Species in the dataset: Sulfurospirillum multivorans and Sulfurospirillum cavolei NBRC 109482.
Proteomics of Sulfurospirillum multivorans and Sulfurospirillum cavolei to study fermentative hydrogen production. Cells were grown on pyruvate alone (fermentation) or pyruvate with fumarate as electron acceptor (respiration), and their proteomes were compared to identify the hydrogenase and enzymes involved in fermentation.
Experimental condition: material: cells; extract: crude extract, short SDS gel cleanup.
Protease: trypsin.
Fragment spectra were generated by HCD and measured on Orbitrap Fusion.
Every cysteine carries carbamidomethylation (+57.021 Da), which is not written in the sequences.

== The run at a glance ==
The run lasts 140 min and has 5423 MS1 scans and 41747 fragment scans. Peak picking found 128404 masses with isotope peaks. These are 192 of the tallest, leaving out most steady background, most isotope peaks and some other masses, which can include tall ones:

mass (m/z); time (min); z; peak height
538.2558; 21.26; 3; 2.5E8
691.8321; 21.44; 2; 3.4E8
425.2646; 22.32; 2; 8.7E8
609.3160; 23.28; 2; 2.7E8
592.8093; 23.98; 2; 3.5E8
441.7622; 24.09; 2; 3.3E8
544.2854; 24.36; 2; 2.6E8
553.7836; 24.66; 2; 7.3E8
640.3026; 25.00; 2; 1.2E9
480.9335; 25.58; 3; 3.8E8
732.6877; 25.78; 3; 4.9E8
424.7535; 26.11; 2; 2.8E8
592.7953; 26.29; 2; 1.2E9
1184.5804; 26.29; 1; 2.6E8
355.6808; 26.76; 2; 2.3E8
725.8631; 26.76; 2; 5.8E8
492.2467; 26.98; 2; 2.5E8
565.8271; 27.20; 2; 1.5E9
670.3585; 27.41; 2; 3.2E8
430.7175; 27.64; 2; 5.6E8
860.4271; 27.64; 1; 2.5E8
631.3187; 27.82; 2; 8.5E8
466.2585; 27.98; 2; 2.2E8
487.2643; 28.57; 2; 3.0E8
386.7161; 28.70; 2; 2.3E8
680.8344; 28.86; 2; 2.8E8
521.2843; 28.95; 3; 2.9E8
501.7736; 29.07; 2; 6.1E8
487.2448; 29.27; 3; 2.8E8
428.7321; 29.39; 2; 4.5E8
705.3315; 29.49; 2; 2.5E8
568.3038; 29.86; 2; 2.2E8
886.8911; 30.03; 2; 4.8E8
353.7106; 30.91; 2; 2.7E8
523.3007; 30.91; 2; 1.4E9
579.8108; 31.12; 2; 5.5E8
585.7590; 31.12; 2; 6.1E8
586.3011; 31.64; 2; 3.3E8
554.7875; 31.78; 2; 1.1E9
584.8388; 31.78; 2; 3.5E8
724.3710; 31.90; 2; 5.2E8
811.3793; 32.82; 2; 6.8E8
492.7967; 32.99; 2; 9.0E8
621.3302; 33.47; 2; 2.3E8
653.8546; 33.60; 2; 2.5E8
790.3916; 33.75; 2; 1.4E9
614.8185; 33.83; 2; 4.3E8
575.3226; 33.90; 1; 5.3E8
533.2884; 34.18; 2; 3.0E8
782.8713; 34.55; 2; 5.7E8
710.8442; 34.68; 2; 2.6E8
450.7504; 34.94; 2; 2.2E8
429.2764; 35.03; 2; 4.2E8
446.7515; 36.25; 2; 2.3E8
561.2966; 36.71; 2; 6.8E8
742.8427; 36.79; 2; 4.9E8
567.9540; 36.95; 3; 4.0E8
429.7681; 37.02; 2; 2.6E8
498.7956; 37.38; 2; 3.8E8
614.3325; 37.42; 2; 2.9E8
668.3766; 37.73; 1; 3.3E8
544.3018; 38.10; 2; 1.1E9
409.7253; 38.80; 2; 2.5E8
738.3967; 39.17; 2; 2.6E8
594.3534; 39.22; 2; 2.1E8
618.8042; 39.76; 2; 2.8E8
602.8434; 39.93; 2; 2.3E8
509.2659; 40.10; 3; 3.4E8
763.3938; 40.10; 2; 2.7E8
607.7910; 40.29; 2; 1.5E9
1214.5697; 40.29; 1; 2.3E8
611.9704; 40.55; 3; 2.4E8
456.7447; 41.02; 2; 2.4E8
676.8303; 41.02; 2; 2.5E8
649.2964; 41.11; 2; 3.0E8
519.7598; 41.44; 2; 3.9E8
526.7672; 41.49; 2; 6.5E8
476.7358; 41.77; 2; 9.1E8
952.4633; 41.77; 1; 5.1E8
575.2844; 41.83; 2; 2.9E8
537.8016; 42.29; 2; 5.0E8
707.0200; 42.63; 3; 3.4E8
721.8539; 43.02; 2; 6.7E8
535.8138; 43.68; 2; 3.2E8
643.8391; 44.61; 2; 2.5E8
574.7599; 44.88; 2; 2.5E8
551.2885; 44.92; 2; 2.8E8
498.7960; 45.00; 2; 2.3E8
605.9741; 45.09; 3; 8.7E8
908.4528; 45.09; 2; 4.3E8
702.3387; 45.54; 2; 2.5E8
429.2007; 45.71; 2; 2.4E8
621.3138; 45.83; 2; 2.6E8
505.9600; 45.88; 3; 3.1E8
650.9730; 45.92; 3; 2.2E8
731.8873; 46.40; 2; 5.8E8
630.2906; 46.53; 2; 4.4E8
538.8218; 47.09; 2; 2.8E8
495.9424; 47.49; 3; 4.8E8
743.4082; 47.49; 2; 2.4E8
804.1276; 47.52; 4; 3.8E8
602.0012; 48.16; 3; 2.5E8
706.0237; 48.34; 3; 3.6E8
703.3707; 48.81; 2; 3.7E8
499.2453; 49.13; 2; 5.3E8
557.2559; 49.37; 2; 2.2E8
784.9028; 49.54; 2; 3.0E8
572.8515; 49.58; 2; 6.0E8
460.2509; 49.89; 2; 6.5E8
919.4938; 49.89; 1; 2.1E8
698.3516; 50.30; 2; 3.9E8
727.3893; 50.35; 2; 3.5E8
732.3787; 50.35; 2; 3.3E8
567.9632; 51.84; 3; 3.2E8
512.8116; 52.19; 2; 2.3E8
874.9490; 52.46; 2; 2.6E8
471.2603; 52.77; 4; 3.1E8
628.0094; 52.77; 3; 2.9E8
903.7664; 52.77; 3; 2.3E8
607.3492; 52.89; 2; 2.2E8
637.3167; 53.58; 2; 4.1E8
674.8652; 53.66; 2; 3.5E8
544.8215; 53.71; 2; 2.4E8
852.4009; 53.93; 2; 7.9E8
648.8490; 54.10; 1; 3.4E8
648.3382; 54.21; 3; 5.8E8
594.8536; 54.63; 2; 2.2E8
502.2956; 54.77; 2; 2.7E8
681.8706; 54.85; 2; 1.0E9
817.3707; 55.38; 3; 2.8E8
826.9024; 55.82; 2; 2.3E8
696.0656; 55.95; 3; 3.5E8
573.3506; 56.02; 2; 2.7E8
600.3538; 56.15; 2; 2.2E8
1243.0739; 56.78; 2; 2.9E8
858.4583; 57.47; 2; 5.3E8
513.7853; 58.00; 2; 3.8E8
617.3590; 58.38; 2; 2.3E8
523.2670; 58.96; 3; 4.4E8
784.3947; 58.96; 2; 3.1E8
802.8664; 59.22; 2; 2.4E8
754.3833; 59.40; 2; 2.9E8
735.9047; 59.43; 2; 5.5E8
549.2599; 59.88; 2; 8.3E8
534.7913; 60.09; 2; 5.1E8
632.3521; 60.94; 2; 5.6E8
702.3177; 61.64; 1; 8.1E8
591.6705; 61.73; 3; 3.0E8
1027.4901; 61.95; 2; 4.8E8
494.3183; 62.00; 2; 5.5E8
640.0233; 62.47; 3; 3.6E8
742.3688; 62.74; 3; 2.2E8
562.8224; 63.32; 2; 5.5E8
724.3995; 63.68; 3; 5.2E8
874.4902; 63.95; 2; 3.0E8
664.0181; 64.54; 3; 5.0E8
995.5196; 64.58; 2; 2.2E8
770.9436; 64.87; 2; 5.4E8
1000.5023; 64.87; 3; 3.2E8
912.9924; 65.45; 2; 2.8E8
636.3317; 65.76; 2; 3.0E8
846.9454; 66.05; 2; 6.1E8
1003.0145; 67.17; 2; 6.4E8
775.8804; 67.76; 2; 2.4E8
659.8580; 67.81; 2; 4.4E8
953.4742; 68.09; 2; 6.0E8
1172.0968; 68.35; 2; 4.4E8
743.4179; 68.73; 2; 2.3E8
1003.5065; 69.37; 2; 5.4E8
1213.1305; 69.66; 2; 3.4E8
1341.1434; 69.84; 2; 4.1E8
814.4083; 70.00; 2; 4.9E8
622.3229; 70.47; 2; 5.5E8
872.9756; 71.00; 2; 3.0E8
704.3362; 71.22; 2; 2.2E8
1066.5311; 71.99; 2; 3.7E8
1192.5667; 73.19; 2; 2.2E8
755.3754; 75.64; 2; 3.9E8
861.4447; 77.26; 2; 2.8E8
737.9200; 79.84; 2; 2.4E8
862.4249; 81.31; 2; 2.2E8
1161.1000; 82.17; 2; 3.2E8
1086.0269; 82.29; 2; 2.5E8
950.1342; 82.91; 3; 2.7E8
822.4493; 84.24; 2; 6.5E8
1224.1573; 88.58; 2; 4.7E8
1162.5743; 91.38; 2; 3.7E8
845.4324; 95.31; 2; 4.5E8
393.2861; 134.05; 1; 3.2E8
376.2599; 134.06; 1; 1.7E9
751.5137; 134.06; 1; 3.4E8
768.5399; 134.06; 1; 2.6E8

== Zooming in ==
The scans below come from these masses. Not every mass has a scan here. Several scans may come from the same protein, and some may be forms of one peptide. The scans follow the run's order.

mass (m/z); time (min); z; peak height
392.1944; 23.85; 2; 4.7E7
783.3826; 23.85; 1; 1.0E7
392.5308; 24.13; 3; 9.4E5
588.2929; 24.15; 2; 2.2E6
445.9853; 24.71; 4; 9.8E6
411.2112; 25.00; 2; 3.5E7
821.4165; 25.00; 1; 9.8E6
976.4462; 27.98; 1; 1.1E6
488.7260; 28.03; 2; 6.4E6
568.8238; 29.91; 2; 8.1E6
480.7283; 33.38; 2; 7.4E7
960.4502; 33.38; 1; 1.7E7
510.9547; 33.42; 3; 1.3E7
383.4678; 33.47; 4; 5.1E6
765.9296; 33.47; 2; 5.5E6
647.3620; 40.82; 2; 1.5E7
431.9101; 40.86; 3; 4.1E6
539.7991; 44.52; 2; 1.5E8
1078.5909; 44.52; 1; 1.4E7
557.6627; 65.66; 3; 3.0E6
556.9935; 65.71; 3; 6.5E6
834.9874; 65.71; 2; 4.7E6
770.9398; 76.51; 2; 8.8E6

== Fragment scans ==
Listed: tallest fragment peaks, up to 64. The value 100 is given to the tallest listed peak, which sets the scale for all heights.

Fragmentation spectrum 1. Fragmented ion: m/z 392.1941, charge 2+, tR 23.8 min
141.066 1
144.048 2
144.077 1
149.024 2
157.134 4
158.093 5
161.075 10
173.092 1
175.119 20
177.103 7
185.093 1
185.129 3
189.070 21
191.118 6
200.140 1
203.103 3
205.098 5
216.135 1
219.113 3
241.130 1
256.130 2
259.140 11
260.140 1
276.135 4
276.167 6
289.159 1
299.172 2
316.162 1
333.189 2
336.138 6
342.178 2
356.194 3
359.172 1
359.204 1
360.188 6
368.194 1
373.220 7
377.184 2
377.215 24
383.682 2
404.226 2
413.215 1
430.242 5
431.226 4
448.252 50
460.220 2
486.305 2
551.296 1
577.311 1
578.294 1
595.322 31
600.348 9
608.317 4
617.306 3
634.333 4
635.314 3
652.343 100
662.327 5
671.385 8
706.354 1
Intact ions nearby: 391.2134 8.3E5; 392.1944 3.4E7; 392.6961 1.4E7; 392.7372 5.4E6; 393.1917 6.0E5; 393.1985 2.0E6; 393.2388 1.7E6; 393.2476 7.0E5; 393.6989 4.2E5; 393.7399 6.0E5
Fragment annotation:
y1 +R 175.12
y2 +T 276.17
y3 +T 377.22
y4 +A 448.25
y5 +F 595.32
y6 +G 652.34
b2 +MG 189.07
b3 +F 336.14
y1-NH3 158.09
y2-NH3 259.14
y3-H2O 359.20
y3-NH3 360.19
y4-H2O 430.24
y4-NH3 431.23
y5-H2O 577.31
y5-NH3 578.29
y5-H2O^2+ 289.16
y6-H2O 634.33
y6-NH3 635.31
a2 161.08
parent-NH3^2+ 383.68
internal AT 173.09
internal GF-CO 177.10
internal TT-H2O 185.09
internal FA-CO 191.12
internal TT 203.10
internal GF 205.10
internal FA 219.11
internal GFA 276.14
internal GFAT 377.18
What it could be: {"MGFATTR": "99%"}
Source protein: Small ribosomal subunit protein uS4 (rpsD, A0AA86E0M6)
Probably mixed in: IANIPTR (2+), giving b2 185.13, b3 299.17, y3 373.22, y4 486.31, y5 600.35, y6 671.39

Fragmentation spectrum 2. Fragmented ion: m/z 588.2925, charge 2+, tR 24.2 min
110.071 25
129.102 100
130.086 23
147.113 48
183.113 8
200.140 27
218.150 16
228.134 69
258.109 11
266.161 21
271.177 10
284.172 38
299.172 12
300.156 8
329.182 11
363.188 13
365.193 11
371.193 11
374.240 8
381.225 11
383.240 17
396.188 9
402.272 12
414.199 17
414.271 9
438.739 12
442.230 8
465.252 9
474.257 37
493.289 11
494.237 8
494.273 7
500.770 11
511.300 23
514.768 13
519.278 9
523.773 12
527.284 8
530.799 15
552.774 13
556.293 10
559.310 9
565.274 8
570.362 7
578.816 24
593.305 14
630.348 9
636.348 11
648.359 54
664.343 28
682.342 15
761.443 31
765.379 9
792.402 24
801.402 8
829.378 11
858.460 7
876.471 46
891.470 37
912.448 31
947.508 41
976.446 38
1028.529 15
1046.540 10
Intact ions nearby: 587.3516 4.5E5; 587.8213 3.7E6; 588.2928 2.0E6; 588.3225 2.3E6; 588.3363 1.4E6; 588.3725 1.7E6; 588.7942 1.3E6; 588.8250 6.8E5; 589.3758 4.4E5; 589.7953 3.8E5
Fragment annotation:
y1 +K 147.11
y3 +SE 363.19
y5 +GV 519.28
y6 +Y 682.34
y7 +M[Oxidation] 829.38
y8 +F 976.45
y9^2+ +K 552.77
b2 +AK 200.14
y1-H2O 129.10
y1-NH3 130.09
y7-CH4SO 765.38
y8-CH4SO 912.45
b2-NH3 183.11
b5-CH4SO 593.31
parent-CH4SO^2+ 556.29
What it could be: {"AKFM[Oxidation]YGVSEK": "99%"}
Source protein: Small ribosomal subunit protein uS4 (rpsD, A0AA86E0M6)
Probably mixed in: GGLADLHQVHK (2+), giving b3 228.13, y2 284.17, b4 299.17, y3 383.24, b5 414.20, y4 511.30, b6 527.28, y5 648.36, b7 664.34, y6 761.44, b8 792.40, y7 876.47, b9 891.47, y8 947.51, b10 1028.53

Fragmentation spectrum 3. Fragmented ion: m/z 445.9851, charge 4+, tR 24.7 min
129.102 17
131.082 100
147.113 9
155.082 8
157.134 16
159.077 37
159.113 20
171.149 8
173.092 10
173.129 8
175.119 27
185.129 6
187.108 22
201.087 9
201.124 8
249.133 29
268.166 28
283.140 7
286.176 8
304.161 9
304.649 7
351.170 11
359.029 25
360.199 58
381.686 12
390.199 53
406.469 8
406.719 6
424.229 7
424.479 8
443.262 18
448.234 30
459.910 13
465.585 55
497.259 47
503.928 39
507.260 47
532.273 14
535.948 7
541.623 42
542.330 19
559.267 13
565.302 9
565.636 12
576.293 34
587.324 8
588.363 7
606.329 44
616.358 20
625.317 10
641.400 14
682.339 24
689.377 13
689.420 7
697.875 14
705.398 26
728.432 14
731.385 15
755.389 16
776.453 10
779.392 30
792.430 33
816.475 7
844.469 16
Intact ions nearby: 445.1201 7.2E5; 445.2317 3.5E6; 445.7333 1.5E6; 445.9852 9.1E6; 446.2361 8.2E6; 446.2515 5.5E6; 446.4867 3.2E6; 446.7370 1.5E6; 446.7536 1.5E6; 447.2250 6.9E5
Fragment annotation:
y1 +R 175.12
y3 +GQ 360.20
y4 +H 497.26
y4^2+ 249.13
y5 +Q 625.32
y6 +G 682.34
y7 +P 779.39
y7^2+ 390.20
y12^2+ 697.88
y12^3+ 465.59
y13^2+ +D 755.39
y13^3+ 503.93
y14^3+ +L 541.62
y14^4+ 406.47
y15^3+ +A 565.30
y15^4+ 424.23
b2 +SA 159.08
y5-NH3^2+ 304.65
y7-NH3^2+ 381.69
a2 131.08
internal PG 155.08
internal AL-CO 157.13
internal AL 185.13
internal PGQ 283.14
y14^4+ isotope 406.72
y15^4+ isotope 424.48
y15^3+ isotope 565.64
What it could be: {"SALDKRPYAPGQHGQR": "99%"}
Source protein: Small ribosomal subunit protein uS4 (rpsD, A0AA86E0M6)

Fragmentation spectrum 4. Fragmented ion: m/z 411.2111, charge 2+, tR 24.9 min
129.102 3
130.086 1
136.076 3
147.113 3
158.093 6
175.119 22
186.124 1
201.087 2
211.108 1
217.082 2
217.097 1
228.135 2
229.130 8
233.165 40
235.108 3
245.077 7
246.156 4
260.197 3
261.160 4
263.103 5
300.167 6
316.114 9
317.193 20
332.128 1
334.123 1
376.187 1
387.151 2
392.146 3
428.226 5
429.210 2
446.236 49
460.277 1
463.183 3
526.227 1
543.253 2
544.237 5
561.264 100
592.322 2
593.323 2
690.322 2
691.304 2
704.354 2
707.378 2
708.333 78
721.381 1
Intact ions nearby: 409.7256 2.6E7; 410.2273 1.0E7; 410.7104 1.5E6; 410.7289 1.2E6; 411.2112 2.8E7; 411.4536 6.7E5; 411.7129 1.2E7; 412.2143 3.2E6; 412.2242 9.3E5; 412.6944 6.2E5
Fragment annotation:
y1 +R 175.12
y2 +A 246.16
y3 +A 317.19
y4 +E 446.24
y5 +D 561.26
y6 +F 708.33
b2 +IF 261.16
b3 +D 376.19
y1-NH3 158.09
y2-NH3 229.13
y3-NH3 300.17
y4-H2O 428.23
y4-NH3 429.21
y5-H2O 543.25
y5-NH3 544.24
y6-H2O 690.32
y6-NH3 691.30
a2 233.17
internal EA 201.09
internal DE-CO 217.08
internal FD-CO 235.11
internal DE 245.08
internal FD 263.10
internal DEA 316.11
internal DEAA 387.15
internal FDE 392.15
internal FDEA 463.18
What it could be: {"IFDEAAR": "99%"}
Source protein: Small ribosomal subunit protein uS4 (rpsD, A0AA86E0M6)

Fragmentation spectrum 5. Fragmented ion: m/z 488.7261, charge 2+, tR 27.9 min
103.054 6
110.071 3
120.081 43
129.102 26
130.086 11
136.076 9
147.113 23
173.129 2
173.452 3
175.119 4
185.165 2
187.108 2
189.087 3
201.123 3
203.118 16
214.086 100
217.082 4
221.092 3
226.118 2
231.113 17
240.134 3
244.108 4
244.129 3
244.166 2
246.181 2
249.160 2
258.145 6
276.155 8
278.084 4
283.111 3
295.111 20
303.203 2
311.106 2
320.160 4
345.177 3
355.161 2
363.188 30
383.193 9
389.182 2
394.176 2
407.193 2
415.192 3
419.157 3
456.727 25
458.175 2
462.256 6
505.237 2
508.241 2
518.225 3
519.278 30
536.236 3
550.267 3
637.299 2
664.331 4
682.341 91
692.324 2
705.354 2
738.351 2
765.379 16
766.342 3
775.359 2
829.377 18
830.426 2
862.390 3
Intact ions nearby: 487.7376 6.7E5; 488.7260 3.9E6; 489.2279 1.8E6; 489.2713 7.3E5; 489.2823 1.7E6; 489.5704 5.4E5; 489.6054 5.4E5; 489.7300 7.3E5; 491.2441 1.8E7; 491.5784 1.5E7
Against scan 2, the neutral mass is about 199.13 Da lighter. Shared peaks include scan 2's y1, y3, y5, y6 and y7.
Fragment annotation:
y1 +K 147.11
y2 +E 276.16
y3 +S 363.19
y4 +V 462.26
y5 +G 519.28
y6 +Y 682.34
y7 +M[Oxidation] 829.38
y7^2+ 415.19
b2 +FM[Oxidation] 295.11
b3 +Y 458.18
y1-H2O 129.10
y1-NH3 130.09
y2-H2O 258.15
y3-H2O 345.18
y6-H2O 664.33
y7-CH4SO 765.38
y7-CH4SO^2+ 383.19
b2-CH4SO 231.11
b3-CH4SO 394.18
b5-CH4SO 550.27
b6-CH4SO 637.30
b7-CH4SO 766.34
parent-CH4SO^2+ 456.73
internal VS 187.11
internal SE-CO 189.09
internal SE 217.08
internal YG 221.09
internal GVS-H2O 226.12
internal GVS 244.13
internal M[Oxidation]Y-CO 283.11
internal M[Oxidation]Y 311.11
internal YGV 320.16
internal YGVS 407.19
imm. F 120.08
imm. Y 136.08
What it could be: {"FM[Oxidation]YGVSEK": "99%"}
Source protein: Small ribosomal subunit protein uS4 (rpsD, A0AA86E0M6)

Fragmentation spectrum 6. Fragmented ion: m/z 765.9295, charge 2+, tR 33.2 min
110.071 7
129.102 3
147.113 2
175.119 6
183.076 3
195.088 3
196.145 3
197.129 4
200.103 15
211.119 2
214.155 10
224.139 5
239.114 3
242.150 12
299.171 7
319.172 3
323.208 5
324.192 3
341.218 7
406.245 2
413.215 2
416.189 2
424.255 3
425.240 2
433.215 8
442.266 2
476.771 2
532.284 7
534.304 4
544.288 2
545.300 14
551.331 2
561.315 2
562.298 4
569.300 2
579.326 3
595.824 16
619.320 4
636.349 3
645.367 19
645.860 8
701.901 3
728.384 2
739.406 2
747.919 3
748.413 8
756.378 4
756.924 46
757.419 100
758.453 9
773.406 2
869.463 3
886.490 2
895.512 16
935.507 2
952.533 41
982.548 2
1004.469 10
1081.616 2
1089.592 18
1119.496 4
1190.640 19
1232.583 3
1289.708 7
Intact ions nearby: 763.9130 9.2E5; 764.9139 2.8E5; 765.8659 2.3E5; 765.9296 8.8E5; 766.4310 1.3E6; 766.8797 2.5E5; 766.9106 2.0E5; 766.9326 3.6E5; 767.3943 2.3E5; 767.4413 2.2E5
Fragment annotation:
y1 +R 175.12
y3 +GS 319.17
y4 +N 433.22
y5 +V 532.28
y6 +L 645.37
y7 +I 758.45
y8 +H 895.51
y9 +G 952.53
y9^2+ 476.77
y10 +H 1089.59
y10^2+ 545.30
y11 +T 1190.64
y11^2+ 595.82
y12 +V 1289.71
y13^2+ +L 701.90
b2 +QL 242.15
b3 +V 341.22
b4 +T 442.27
b5 +H 579.33
b6 +G 636.35
b7 +H 773.41
b8 +I 886.49
y4-NH3 416.19
y9-NH3 935.51
b2-H2O 224.14
b3-H2O 323.21
b3-NH3 324.19
b4-H2O 424.26
b4-NH3 425.24
b5-H2O 561.32
b5-NH3 562.30
b6-NH3 619.32
b7-NH3 756.38
b8-NH3 869.46
b9-NH3 982.55
b10-NH3 1081.62
a2 214.16
a5 551.33
parent-H2O^2+ 756.92
parent-NH3^2+ 757.42
internal HG 195.09
internal TH-CO 211.12
internal TH 239.11
imm. H 110.07
What it could be: {"QLVTHGHILVNGSR": "99%"}
Source protein: Small ribosomal subunit protein uS4 (rpsD, A0AA86E0M6)

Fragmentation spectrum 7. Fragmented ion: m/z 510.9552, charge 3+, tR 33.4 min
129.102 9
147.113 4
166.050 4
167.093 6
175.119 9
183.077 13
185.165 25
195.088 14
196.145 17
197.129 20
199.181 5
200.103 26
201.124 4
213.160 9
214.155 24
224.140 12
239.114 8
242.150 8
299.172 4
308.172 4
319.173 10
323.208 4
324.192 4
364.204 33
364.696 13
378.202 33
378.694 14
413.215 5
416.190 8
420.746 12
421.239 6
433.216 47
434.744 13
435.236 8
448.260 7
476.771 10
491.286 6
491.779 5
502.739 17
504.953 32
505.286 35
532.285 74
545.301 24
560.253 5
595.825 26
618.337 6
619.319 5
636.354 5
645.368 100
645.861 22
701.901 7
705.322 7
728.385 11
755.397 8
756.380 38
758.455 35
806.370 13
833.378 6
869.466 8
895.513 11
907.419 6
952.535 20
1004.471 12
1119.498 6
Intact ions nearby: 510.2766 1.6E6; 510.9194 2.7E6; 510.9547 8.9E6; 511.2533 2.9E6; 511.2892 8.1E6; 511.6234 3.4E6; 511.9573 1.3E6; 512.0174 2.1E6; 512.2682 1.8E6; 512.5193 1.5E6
The same neutral mass as scan 6, in a different charge state and at about the same time. Shared peaks include that scan's y6, y7, y8, y9, y9^2+, y10^2+, y11^2+ and y13^2+.
Fragment annotation:
y1 +R 175.12
y3 +GS 319.17
y4 +N 433.22
y5 +V 532.29
y6 +L 645.37
y7 +I 758.46
y8 +H 895.51
y8^2+ 448.26
y9 +G 952.54
y9^2+ 476.77
y10^2+ +H 545.30
y11^2+ +T 595.83
y13^2+ +LV 701.90
b2 +QL 242.15
b6 636.35
y4-NH3 416.19
b2-H2O 224.14
b3-H2O 323.21
b3-NH3 324.19
b6-H2O 618.34
b6-NH3 619.32
b7-H2O 755.40
b7-NH3 756.38
b7-H2O^2+ 378.20
b7-NH3^2+ 378.69
b8-NH3 869.47
b8-H2O^2+ 434.74
b8-NH3^2+ 435.24
b9-H2O^2+ 491.29
b9-NH3^2+ 491.78
a2 214.16
parent-H2O^3+ 504.95
parent-NH3^3+ 505.29
internal HG-CO 167.09
internal LV-CO 185.17
internal HG 195.09
internal VT 201.12
internal LV 213.16
internal TH 239.11
internal GHI 308.17
What it could be: {"QLVTHGHILVNGSR": "99%"}
Source protein: Small ribosomal subunit protein uS4 (rpsD, A0AA86E0M6)
Probably mixed in: AQVIDPTTYEHEK (3+), giving y1 147.11, b2 200.10, b3 299.17, y3 413.22, y5 705.32, y6 806.37, y7 907.42, y8 1004.47, y9 1119.50

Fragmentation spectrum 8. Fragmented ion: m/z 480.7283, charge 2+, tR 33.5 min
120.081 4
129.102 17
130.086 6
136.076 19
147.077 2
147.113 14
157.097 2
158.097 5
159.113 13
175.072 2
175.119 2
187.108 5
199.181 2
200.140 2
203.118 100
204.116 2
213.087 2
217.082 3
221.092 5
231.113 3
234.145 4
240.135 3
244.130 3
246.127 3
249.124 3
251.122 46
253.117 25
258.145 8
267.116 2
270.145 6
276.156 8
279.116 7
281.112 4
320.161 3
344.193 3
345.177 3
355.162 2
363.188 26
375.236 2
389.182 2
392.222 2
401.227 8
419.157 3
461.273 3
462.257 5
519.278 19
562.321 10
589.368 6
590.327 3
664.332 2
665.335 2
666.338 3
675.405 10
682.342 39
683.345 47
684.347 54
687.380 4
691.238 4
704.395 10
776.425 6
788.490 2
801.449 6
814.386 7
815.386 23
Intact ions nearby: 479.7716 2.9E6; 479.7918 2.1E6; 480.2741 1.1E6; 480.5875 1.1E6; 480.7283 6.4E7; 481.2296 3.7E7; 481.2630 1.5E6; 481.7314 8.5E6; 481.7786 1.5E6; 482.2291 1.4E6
Compared with scan 5, this peptide measures about 16.00 Da lighter. The peaks in common include that scan's y1, y2, y3, y4, y5 and y6. Moved by the same mass: scan 5's b2 to 279.12.
Fragment annotation:
y1 +K 147.11
y2 +E 276.16
y3 +S 363.19
y4 +V 462.26
y5 +G 519.28
y6 +Y 682.34
b2 +FM 279.12
y1-H2O 129.10
y1-NH3 130.09
y2-H2O 258.15
y3-H2O 345.18
y6-H2O 664.33
a2 251.12
internal GVS 244.13
internal YGV 320.16
imm. F 120.08
imm. Y 136.08
What it could be: {"FMYGVSEK": "99%"}
Source protein: Small ribosomal subunit protein uS4 (rpsD, A0AA86E0M6)

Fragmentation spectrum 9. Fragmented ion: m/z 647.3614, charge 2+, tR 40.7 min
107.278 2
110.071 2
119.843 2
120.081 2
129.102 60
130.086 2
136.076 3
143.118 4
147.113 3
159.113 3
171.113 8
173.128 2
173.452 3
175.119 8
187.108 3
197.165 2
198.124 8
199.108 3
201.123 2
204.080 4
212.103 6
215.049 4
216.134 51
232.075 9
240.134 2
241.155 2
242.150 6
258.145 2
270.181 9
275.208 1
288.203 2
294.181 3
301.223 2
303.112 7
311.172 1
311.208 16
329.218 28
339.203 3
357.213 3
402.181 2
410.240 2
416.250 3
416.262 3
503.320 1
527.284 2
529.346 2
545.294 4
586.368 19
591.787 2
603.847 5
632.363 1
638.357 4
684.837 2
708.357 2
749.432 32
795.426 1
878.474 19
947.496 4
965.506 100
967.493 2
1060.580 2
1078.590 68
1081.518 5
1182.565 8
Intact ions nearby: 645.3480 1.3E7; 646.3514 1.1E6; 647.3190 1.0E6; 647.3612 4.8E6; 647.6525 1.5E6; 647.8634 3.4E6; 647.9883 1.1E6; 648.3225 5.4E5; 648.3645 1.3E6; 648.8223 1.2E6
Fragment annotation:
y1 +R 175.12
y2 +L 288.20
y3 +Q 416.26
y4 +L 529.35
y5 +G 586.37
y6 +Y 749.43
y8 +SE 965.51
y9 +I 1078.59
y10^2+ +K 603.85
b2 +SK 216.13
b3 +I 329.22
b4 +S 416.25
b5 +E 545.29
b6 +Y 708.36
y8-H2O 947.50
y9-H2O 1060.58
b2-H2O 198.12
b2-NH3 199.11
b3-H2O 311.21
b5-H2O 527.28
a3 301.22
parent-H2O^2+ 638.36
internal GL-CO 143.12
internal GL 171.11
internal IS-CO 173.13
internal IS 201.12
internal LQ 242.15
imm. Y 136.08
What it could be: {"SKISEYGLQLR": "99%"}
Source protein: Small ribosomal subunit protein uS4 (rpsD, A0AA86E0M6)

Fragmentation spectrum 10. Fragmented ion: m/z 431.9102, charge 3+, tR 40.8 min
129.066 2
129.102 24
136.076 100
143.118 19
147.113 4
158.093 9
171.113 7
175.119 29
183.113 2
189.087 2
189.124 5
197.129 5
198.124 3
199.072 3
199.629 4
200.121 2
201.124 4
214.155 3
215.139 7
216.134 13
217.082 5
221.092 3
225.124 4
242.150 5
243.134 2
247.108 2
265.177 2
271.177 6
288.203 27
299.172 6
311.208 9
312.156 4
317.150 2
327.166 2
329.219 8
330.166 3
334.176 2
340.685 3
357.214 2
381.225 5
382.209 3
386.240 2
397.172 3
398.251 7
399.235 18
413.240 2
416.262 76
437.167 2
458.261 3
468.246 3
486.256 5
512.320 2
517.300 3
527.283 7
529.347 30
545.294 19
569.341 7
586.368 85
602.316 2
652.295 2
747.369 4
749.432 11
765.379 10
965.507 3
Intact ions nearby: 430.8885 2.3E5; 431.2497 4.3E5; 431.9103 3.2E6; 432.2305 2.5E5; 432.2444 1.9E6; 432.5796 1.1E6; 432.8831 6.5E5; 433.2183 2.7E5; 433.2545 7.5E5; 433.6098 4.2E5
The same neutral mass as scan 9, in a different charge state and at about the same time. Shared peaks include scan 9's b5, y1, y2, y3, y4, y5, y6 and y8.
Fragment annotation:
y1 +R 175.12
y2 +L 288.20
y3 +Q 416.26
y4 +L 529.35
y4^2+ 265.18
y5 +G 586.37
y6 +Y 749.43
y8 +SE 965.51
b2 +SK 216.13
b3 +I 329.22
b5 +SE 545.29
b7 +YG 765.38
y1-NH3 158.09
y2-NH3 271.18
y3-H2O 398.25
y3-NH3 399.24
y3-NH3^2+ 200.12
y4-NH3 512.32
y5-NH3 569.34
b2-H2O 198.12
b3-H2O 311.21
b5-H2O 527.28
b7-H2O 747.37
a5 517.30
internal GL-CO 143.12
internal GL 171.11
internal IS-H2O 183.11
internal SE-CO 189.09
internal SE-H2O 199.07
internal IS 201.12
internal LQ-CO 214.16
internal SE 217.08
internal YG 221.09
internal LQ 242.15
internal GLQ 299.17
internal ISE-H2O 312.16
internal ISE 330.17
internal YGL 334.18
internal SEYG 437.17
internal KISE 458.26
imm. Y 136.08
What it could be: {"SKISEYGLQLR": "99%"}
Source protein: Small ribosomal subunit protein uS4 (rpsD, A0AA86E0M6)

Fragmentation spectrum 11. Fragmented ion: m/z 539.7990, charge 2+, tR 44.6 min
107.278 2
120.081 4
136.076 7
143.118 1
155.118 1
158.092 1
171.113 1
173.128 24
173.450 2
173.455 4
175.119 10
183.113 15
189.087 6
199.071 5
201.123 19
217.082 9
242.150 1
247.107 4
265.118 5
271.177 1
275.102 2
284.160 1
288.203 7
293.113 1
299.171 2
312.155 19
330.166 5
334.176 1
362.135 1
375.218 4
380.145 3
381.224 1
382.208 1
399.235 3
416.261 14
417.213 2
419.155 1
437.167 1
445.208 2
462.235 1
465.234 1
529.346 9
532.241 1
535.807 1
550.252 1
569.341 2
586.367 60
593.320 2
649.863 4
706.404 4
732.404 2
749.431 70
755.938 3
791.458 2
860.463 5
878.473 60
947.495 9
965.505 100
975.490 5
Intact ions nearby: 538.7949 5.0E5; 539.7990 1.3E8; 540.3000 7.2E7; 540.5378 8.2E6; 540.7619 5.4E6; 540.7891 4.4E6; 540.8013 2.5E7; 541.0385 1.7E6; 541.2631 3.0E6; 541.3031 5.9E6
Against scan 9, this peptide measures about 215.12 Da lighter. Shared peaks include that scan's y1, y2, y3, y4, y5, y6 and y8. Moved by the same mass: scan 9's b4 to 201.12 (b2 here), b5 to 330.17 (b3 here).
Fragment annotation:
y1 +R 175.12
y2 +L 288.20
y3 +Q 416.26
y4 +L 529.35
y5 +G 586.37
y6 +Y 749.43
y6^2+ 375.22
y7 +E 878.47
y8 +S 965.51
b2 +IS 201.12
b3 +E 330.17
b5 +YG 550.25
y1-NH3 158.09
y2-NH3 271.18
y3-NH3 399.24
y5-NH3 569.34
y6-NH3 732.40
y7-H2O 860.46
y8-H2O 947.50
b2-H2O 183.11
b3-H2O 312.16
b5-H2O 532.24
a2 173.13
internal GL-CO 143.12
internal GL 171.11
internal SE-CO 189.09
internal SE-H2O 199.07
internal SE 217.08
internal LQ 242.15
internal EY-CO 265.12
internal EY-H2O 275.10
internal EY 293.11
internal GLQ 299.17
internal YGL 334.18
internal SEY-H2O 362.14
internal SEY 380.15
internal SEYG 437.17
internal YGLQ 462.24
imm. Y 136.08
What it could be: {"ISEYGLQLR": "99%"}
Source protein: Small ribosomal subunit protein uS4 (rpsD, A0AA86E0M6)

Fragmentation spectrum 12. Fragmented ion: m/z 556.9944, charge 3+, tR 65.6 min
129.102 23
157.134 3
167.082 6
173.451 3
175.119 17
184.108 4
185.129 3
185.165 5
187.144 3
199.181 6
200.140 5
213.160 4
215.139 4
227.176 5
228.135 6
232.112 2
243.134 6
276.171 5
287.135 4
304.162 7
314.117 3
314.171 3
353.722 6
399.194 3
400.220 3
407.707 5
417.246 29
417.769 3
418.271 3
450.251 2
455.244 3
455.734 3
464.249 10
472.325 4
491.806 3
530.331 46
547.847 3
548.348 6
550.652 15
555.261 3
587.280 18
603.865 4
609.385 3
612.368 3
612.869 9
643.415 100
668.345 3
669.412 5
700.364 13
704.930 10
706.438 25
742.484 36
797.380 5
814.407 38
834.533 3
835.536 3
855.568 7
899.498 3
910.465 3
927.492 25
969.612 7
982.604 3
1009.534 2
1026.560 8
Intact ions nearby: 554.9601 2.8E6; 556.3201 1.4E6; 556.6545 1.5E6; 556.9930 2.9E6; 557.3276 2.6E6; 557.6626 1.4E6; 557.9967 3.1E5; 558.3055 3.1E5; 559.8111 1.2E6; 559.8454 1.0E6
Fragment annotation:
y1 +R 175.12
y2 +E 304.16
y3 +I 417.25
y4 +L 530.33
y5 +L 643.42
y6 +V 742.48
y7 +L 855.57
y8 +N 969.61
b6 587.28
b7 +I 700.36
b8 +N 814.41
b8^2+ 407.71
b9 +L 927.49
b9^2+ 464.25
b10 +V 1026.56
y2-NH3 287.14
y3-NH3 400.22
y11-NH3^2+ 612.37
b8-NH3 797.38
b8-NH3^2+ 399.19
b9-NH3 910.47
b9-H2O^2+ 455.24
b9-NH3^2+ 455.73
b10-NH3 1009.53
a9 899.50
internal LV-CO 185.17
internal LL-CO 199.18
internal IN-CO 200.14
internal LV 213.16
internal IE-CO 215.14
internal LL 227.18
internal IN 228.14
internal IE 243.13
What it could be: {"KEGNTGINLVLLIER": "99%"}
Source protein: Small ribosomal subunit protein uS4 (rpsD, A0AA86E0M6)

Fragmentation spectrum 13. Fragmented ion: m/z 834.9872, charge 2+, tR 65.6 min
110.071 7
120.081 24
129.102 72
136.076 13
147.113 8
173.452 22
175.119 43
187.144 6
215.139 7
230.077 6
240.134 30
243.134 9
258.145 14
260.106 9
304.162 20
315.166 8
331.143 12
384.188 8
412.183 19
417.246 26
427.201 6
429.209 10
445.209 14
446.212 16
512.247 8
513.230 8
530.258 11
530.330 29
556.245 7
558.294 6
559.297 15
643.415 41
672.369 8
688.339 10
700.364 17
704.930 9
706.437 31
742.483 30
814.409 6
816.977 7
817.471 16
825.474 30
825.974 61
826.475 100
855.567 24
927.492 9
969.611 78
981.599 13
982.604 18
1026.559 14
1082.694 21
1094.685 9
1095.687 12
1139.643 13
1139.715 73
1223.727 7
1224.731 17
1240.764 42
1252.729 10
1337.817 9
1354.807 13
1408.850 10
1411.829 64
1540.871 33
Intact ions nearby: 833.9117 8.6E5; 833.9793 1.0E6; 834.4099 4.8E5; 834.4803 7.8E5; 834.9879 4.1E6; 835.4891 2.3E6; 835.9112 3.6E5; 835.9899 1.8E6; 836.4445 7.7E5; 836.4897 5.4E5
The same neutral mass as scan 12, in a different charge state and at about the same time. Recurring here: that scan's y1, y2, y3, y4, y5, y6, y7 and y8.
Fragment annotation:
y1 +R 175.12
y2 +E 304.16
y3 +I 417.25
y4 +L 530.33
y5 +L 643.42
y6 +V 742.48
y7 +L 855.57
y8 +N 969.61
y9 +I 1082.69
y10 +G 1139.72
y11 +T 1240.76
y12 +N 1354.81
y13 +G 1411.83
y14 +E 1540.87
b2 +KE 258.15
b3 +G 315.17
b4 +N 429.21
b5 +T 530.26
b7 +GI 700.36
b8 +N 814.41
b9 +L 927.49
b10 +V 1026.56
b11 +L 1139.64
b12 +L 1252.73
y11-NH3 1223.73
b2-H2O 240.13
b4-NH3 412.18
b5-H2O 512.25
b5-NH3 513.23
a7 672.37
a12 1224.73
parent-H2O^2+ 825.97
parent-NH3^2+ 826.48
internal IE-CO 215.14
internal IE 243.13
What it could be: {"KEGNTGINLVLLIER": "99%"}
Source protein: Small ribosomal subunit protein uS4 (rpsD, A0AA86E0M6)

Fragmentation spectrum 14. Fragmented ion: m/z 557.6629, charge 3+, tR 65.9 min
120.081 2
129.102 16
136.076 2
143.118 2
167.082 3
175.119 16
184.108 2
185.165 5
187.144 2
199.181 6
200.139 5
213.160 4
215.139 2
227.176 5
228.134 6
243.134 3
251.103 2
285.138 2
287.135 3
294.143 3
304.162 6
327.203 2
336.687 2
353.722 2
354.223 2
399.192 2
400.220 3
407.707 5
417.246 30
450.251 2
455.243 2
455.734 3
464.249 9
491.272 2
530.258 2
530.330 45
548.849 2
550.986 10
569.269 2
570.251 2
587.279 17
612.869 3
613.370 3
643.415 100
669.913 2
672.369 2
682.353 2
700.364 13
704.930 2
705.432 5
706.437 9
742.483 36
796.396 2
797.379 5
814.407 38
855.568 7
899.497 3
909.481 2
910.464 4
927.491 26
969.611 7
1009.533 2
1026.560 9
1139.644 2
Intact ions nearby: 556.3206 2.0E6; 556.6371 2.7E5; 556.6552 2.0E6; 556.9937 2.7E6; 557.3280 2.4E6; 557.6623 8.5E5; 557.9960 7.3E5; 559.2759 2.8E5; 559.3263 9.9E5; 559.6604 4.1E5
Fragment annotation:
y1 +R 175.12
y2 +E 304.16
y3 +I 417.25
y4 +L 530.33
y5 +L 643.42
y6 +V 742.48
y7 +L 855.57
y8 +N 969.61
b5 530.26
b6 +G 587.28
b6^2+ 294.14
b7 +I 700.36
b8 +N 814.41
b8^2+ 407.71
b9 +L 927.49
b9^2+ 464.25
b10 +V 1026.56
b11 +L 1139.64
y2-NH3 287.14
y3-NH3 400.22
b6-H2O 569.27
b6-NH3 570.25
b6-H2O^2+ 285.14
b7-H2O 682.35
b8-H2O 796.40
b8-NH3 797.38
b8-NH3^2+ 399.19
b9-H2O 909.48
b9-NH3 910.46
b9-H2O^2+ 455.24
b9-NH3^2+ 455.73
b10-NH3 1009.53
a7 672.37
a9 899.50
parent-H2O^3+ 550.99
internal LV-CO 185.17
internal LL-CO 199.18
internal IN-CO 200.14
internal LV 213.16
internal IE-CO 215.14
internal LL 227.18
internal IN 228.13
internal IE 243.13
internal NLV 327.20
What it could be: {"KEGNTGINLVLLIER with an M+2 precursor": "99%"}
Source protein: Small ribosomal subunit protein uS4 (rpsD, A0AA86E0M6)

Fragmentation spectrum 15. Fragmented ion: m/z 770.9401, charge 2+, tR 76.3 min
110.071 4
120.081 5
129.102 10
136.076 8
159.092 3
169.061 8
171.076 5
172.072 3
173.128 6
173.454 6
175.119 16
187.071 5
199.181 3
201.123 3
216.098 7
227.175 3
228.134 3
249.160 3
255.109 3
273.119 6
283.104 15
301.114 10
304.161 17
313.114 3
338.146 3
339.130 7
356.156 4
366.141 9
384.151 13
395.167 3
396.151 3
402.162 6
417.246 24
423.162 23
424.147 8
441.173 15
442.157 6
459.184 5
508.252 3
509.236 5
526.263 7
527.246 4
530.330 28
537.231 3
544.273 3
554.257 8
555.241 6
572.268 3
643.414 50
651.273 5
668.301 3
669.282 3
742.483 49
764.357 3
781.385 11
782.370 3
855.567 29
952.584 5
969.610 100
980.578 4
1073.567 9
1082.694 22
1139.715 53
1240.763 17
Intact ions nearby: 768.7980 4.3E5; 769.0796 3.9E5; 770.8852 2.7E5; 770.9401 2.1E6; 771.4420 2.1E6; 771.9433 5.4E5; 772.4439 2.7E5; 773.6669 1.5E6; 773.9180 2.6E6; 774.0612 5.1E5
Compared with scan 13, this peptide measures about 128.09 Da lighter. Recurring here: that scan's y4, y5, y6, y7, y8, y9, y10 and y11. Shifted by that mass: that scan's b3 to 187.07 (b2 here), b4 to 301.11 (b3 here), b5 to 402.16 (b4 here), b7 to 572.27 (b6 here).
Fragment annotation:
y1 +R 175.12
y2 +E 304.16
y3 +I 417.25
y4 +L 530.33
y5 +L 643.41
y6 +V 742.48
y7 +L 855.57
y8 +N 969.61
y9 +I 1082.69
y10 +G 1139.72
y11 +T 1240.76
b2 +EG 187.07
b3 +N 301.11
b4 +T 402.16
b5 +G 459.18
b6 +I 572.27
y8-NH3 952.58
b2-H2O 169.06
b3-H2O 283.10
b4-H2O 384.15
b5-H2O 441.17
b5-NH3 442.16
b6-H2O 554.26
b6-NH3 555.24
b7-H2O 668.30
b7-NH3 669.28
b8-H2O 781.39
b8-NH3 782.37
a3 273.12
a6 544.27
internal GN 172.07
internal LL-CO 199.18
internal NT 216.10
internal LL 227.18
internal IN 228.13
What it could be: {"EGNTGINLVLLIER": "99%"}
Source protein: Small ribosomal subunit protein uS4 (rpsD, A0AA86E0M6)

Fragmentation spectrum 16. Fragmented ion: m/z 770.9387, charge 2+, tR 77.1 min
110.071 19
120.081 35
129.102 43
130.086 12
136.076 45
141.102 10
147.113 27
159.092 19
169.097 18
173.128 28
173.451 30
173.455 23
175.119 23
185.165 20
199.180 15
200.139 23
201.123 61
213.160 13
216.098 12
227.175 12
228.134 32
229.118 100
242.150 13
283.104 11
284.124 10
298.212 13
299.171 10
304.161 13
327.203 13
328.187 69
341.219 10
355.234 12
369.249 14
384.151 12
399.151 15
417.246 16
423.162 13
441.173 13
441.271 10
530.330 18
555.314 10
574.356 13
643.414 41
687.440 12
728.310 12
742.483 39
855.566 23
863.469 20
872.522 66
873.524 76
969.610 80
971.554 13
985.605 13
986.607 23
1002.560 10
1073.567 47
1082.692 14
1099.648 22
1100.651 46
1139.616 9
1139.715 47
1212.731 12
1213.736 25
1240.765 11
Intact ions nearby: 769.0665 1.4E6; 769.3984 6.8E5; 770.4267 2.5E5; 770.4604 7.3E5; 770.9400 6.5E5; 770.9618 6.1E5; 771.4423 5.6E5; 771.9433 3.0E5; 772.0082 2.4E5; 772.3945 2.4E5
Same precursor as scan 15. Shared peaks include scan 15's y4, y5, y6, y7, y8, y9, y10 and y11.
Fragment annotation:
y1 +R 175.12
y2 +E 304.16
y3 +I 417.25
y4 +L 530.33
y5 +L 643.41
y6 +V 742.48
y7 +L 855.57
y8 +N 969.61
y9 +I 1082.69
y10 +G 1139.72
y11 +T 1240.77
b3-H2O 283.10
b4-H2O 384.15
b5-H2O 441.17
internal NLV 327.20
internal INL 341.22
What it could be: {"EGNTGINLVLLIER": "99%"}
Source protein: Small ribosomal subunit protein uS4 (rpsD, A0AA86E0M6)
Probably mixed in: DLVLNIGQINTLVK (2+), giving y1 147.11, b2 229.12, b3 328.19, b4 441.27, b5 555.31, y5 574.36, y6 687.44, y8 872.52, y9 985.61, y10 1099.65, y11 1212.73

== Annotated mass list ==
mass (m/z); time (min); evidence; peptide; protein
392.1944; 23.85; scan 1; MGFATTR; rpsD
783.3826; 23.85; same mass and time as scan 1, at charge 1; MGFATTR; rpsD
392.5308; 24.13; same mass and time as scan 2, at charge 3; AKFM[Oxidation]YGVSEK; rpsD
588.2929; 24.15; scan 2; AKFM[Oxidation]YGVSEK; rpsD
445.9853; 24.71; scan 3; SALDKRPYAPGQHGQR; rpsD
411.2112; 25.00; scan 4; IFDEAAR; rpsD
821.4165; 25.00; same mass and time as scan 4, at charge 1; IFDEAAR; rpsD
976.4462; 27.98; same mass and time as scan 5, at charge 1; FM[Oxidation]YGVSEK; rpsD
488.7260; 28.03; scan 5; FM[Oxidation]YGVSEK; rpsD
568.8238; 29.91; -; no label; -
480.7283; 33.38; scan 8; FMYGVSEK; rpsD
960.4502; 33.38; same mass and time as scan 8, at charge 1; FMYGVSEK; rpsD
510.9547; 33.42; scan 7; QLVTHGHILVNGSR; rpsD
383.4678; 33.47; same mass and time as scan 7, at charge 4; QLVTHGHILVNGSR; rpsD
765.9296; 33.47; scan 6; QLVTHGHILVNGSR; rpsD
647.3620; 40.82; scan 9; SKISEYGLQLR; rpsD
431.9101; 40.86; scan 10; SKISEYGLQLR; rpsD
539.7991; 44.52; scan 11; ISEYGLQLR; rpsD
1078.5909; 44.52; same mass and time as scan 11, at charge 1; ISEYGLQLR; rpsD
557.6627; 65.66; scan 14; KEGNTGINLVLLIER with an M+2 precursor; rpsD
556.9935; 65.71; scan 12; KEGNTGINLVLLIER; rpsD
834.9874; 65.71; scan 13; KEGNTGINLVLLIER; rpsD
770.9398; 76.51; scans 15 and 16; EGNTGINLVLLIER; rpsD

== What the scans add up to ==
- Scans 1, 2, 3, 4, 5, 6, 7, 8, 9, 10, 11, 12, 13, 14, 15 and 16: 10 peptides of Small ribosomal subunit protein uS4 (rpsD, A0AA86E0M6). These scans cover residues 31-46, 48-58, 63-72, 77-98, 107-113 and 118-131 of its 208 residues.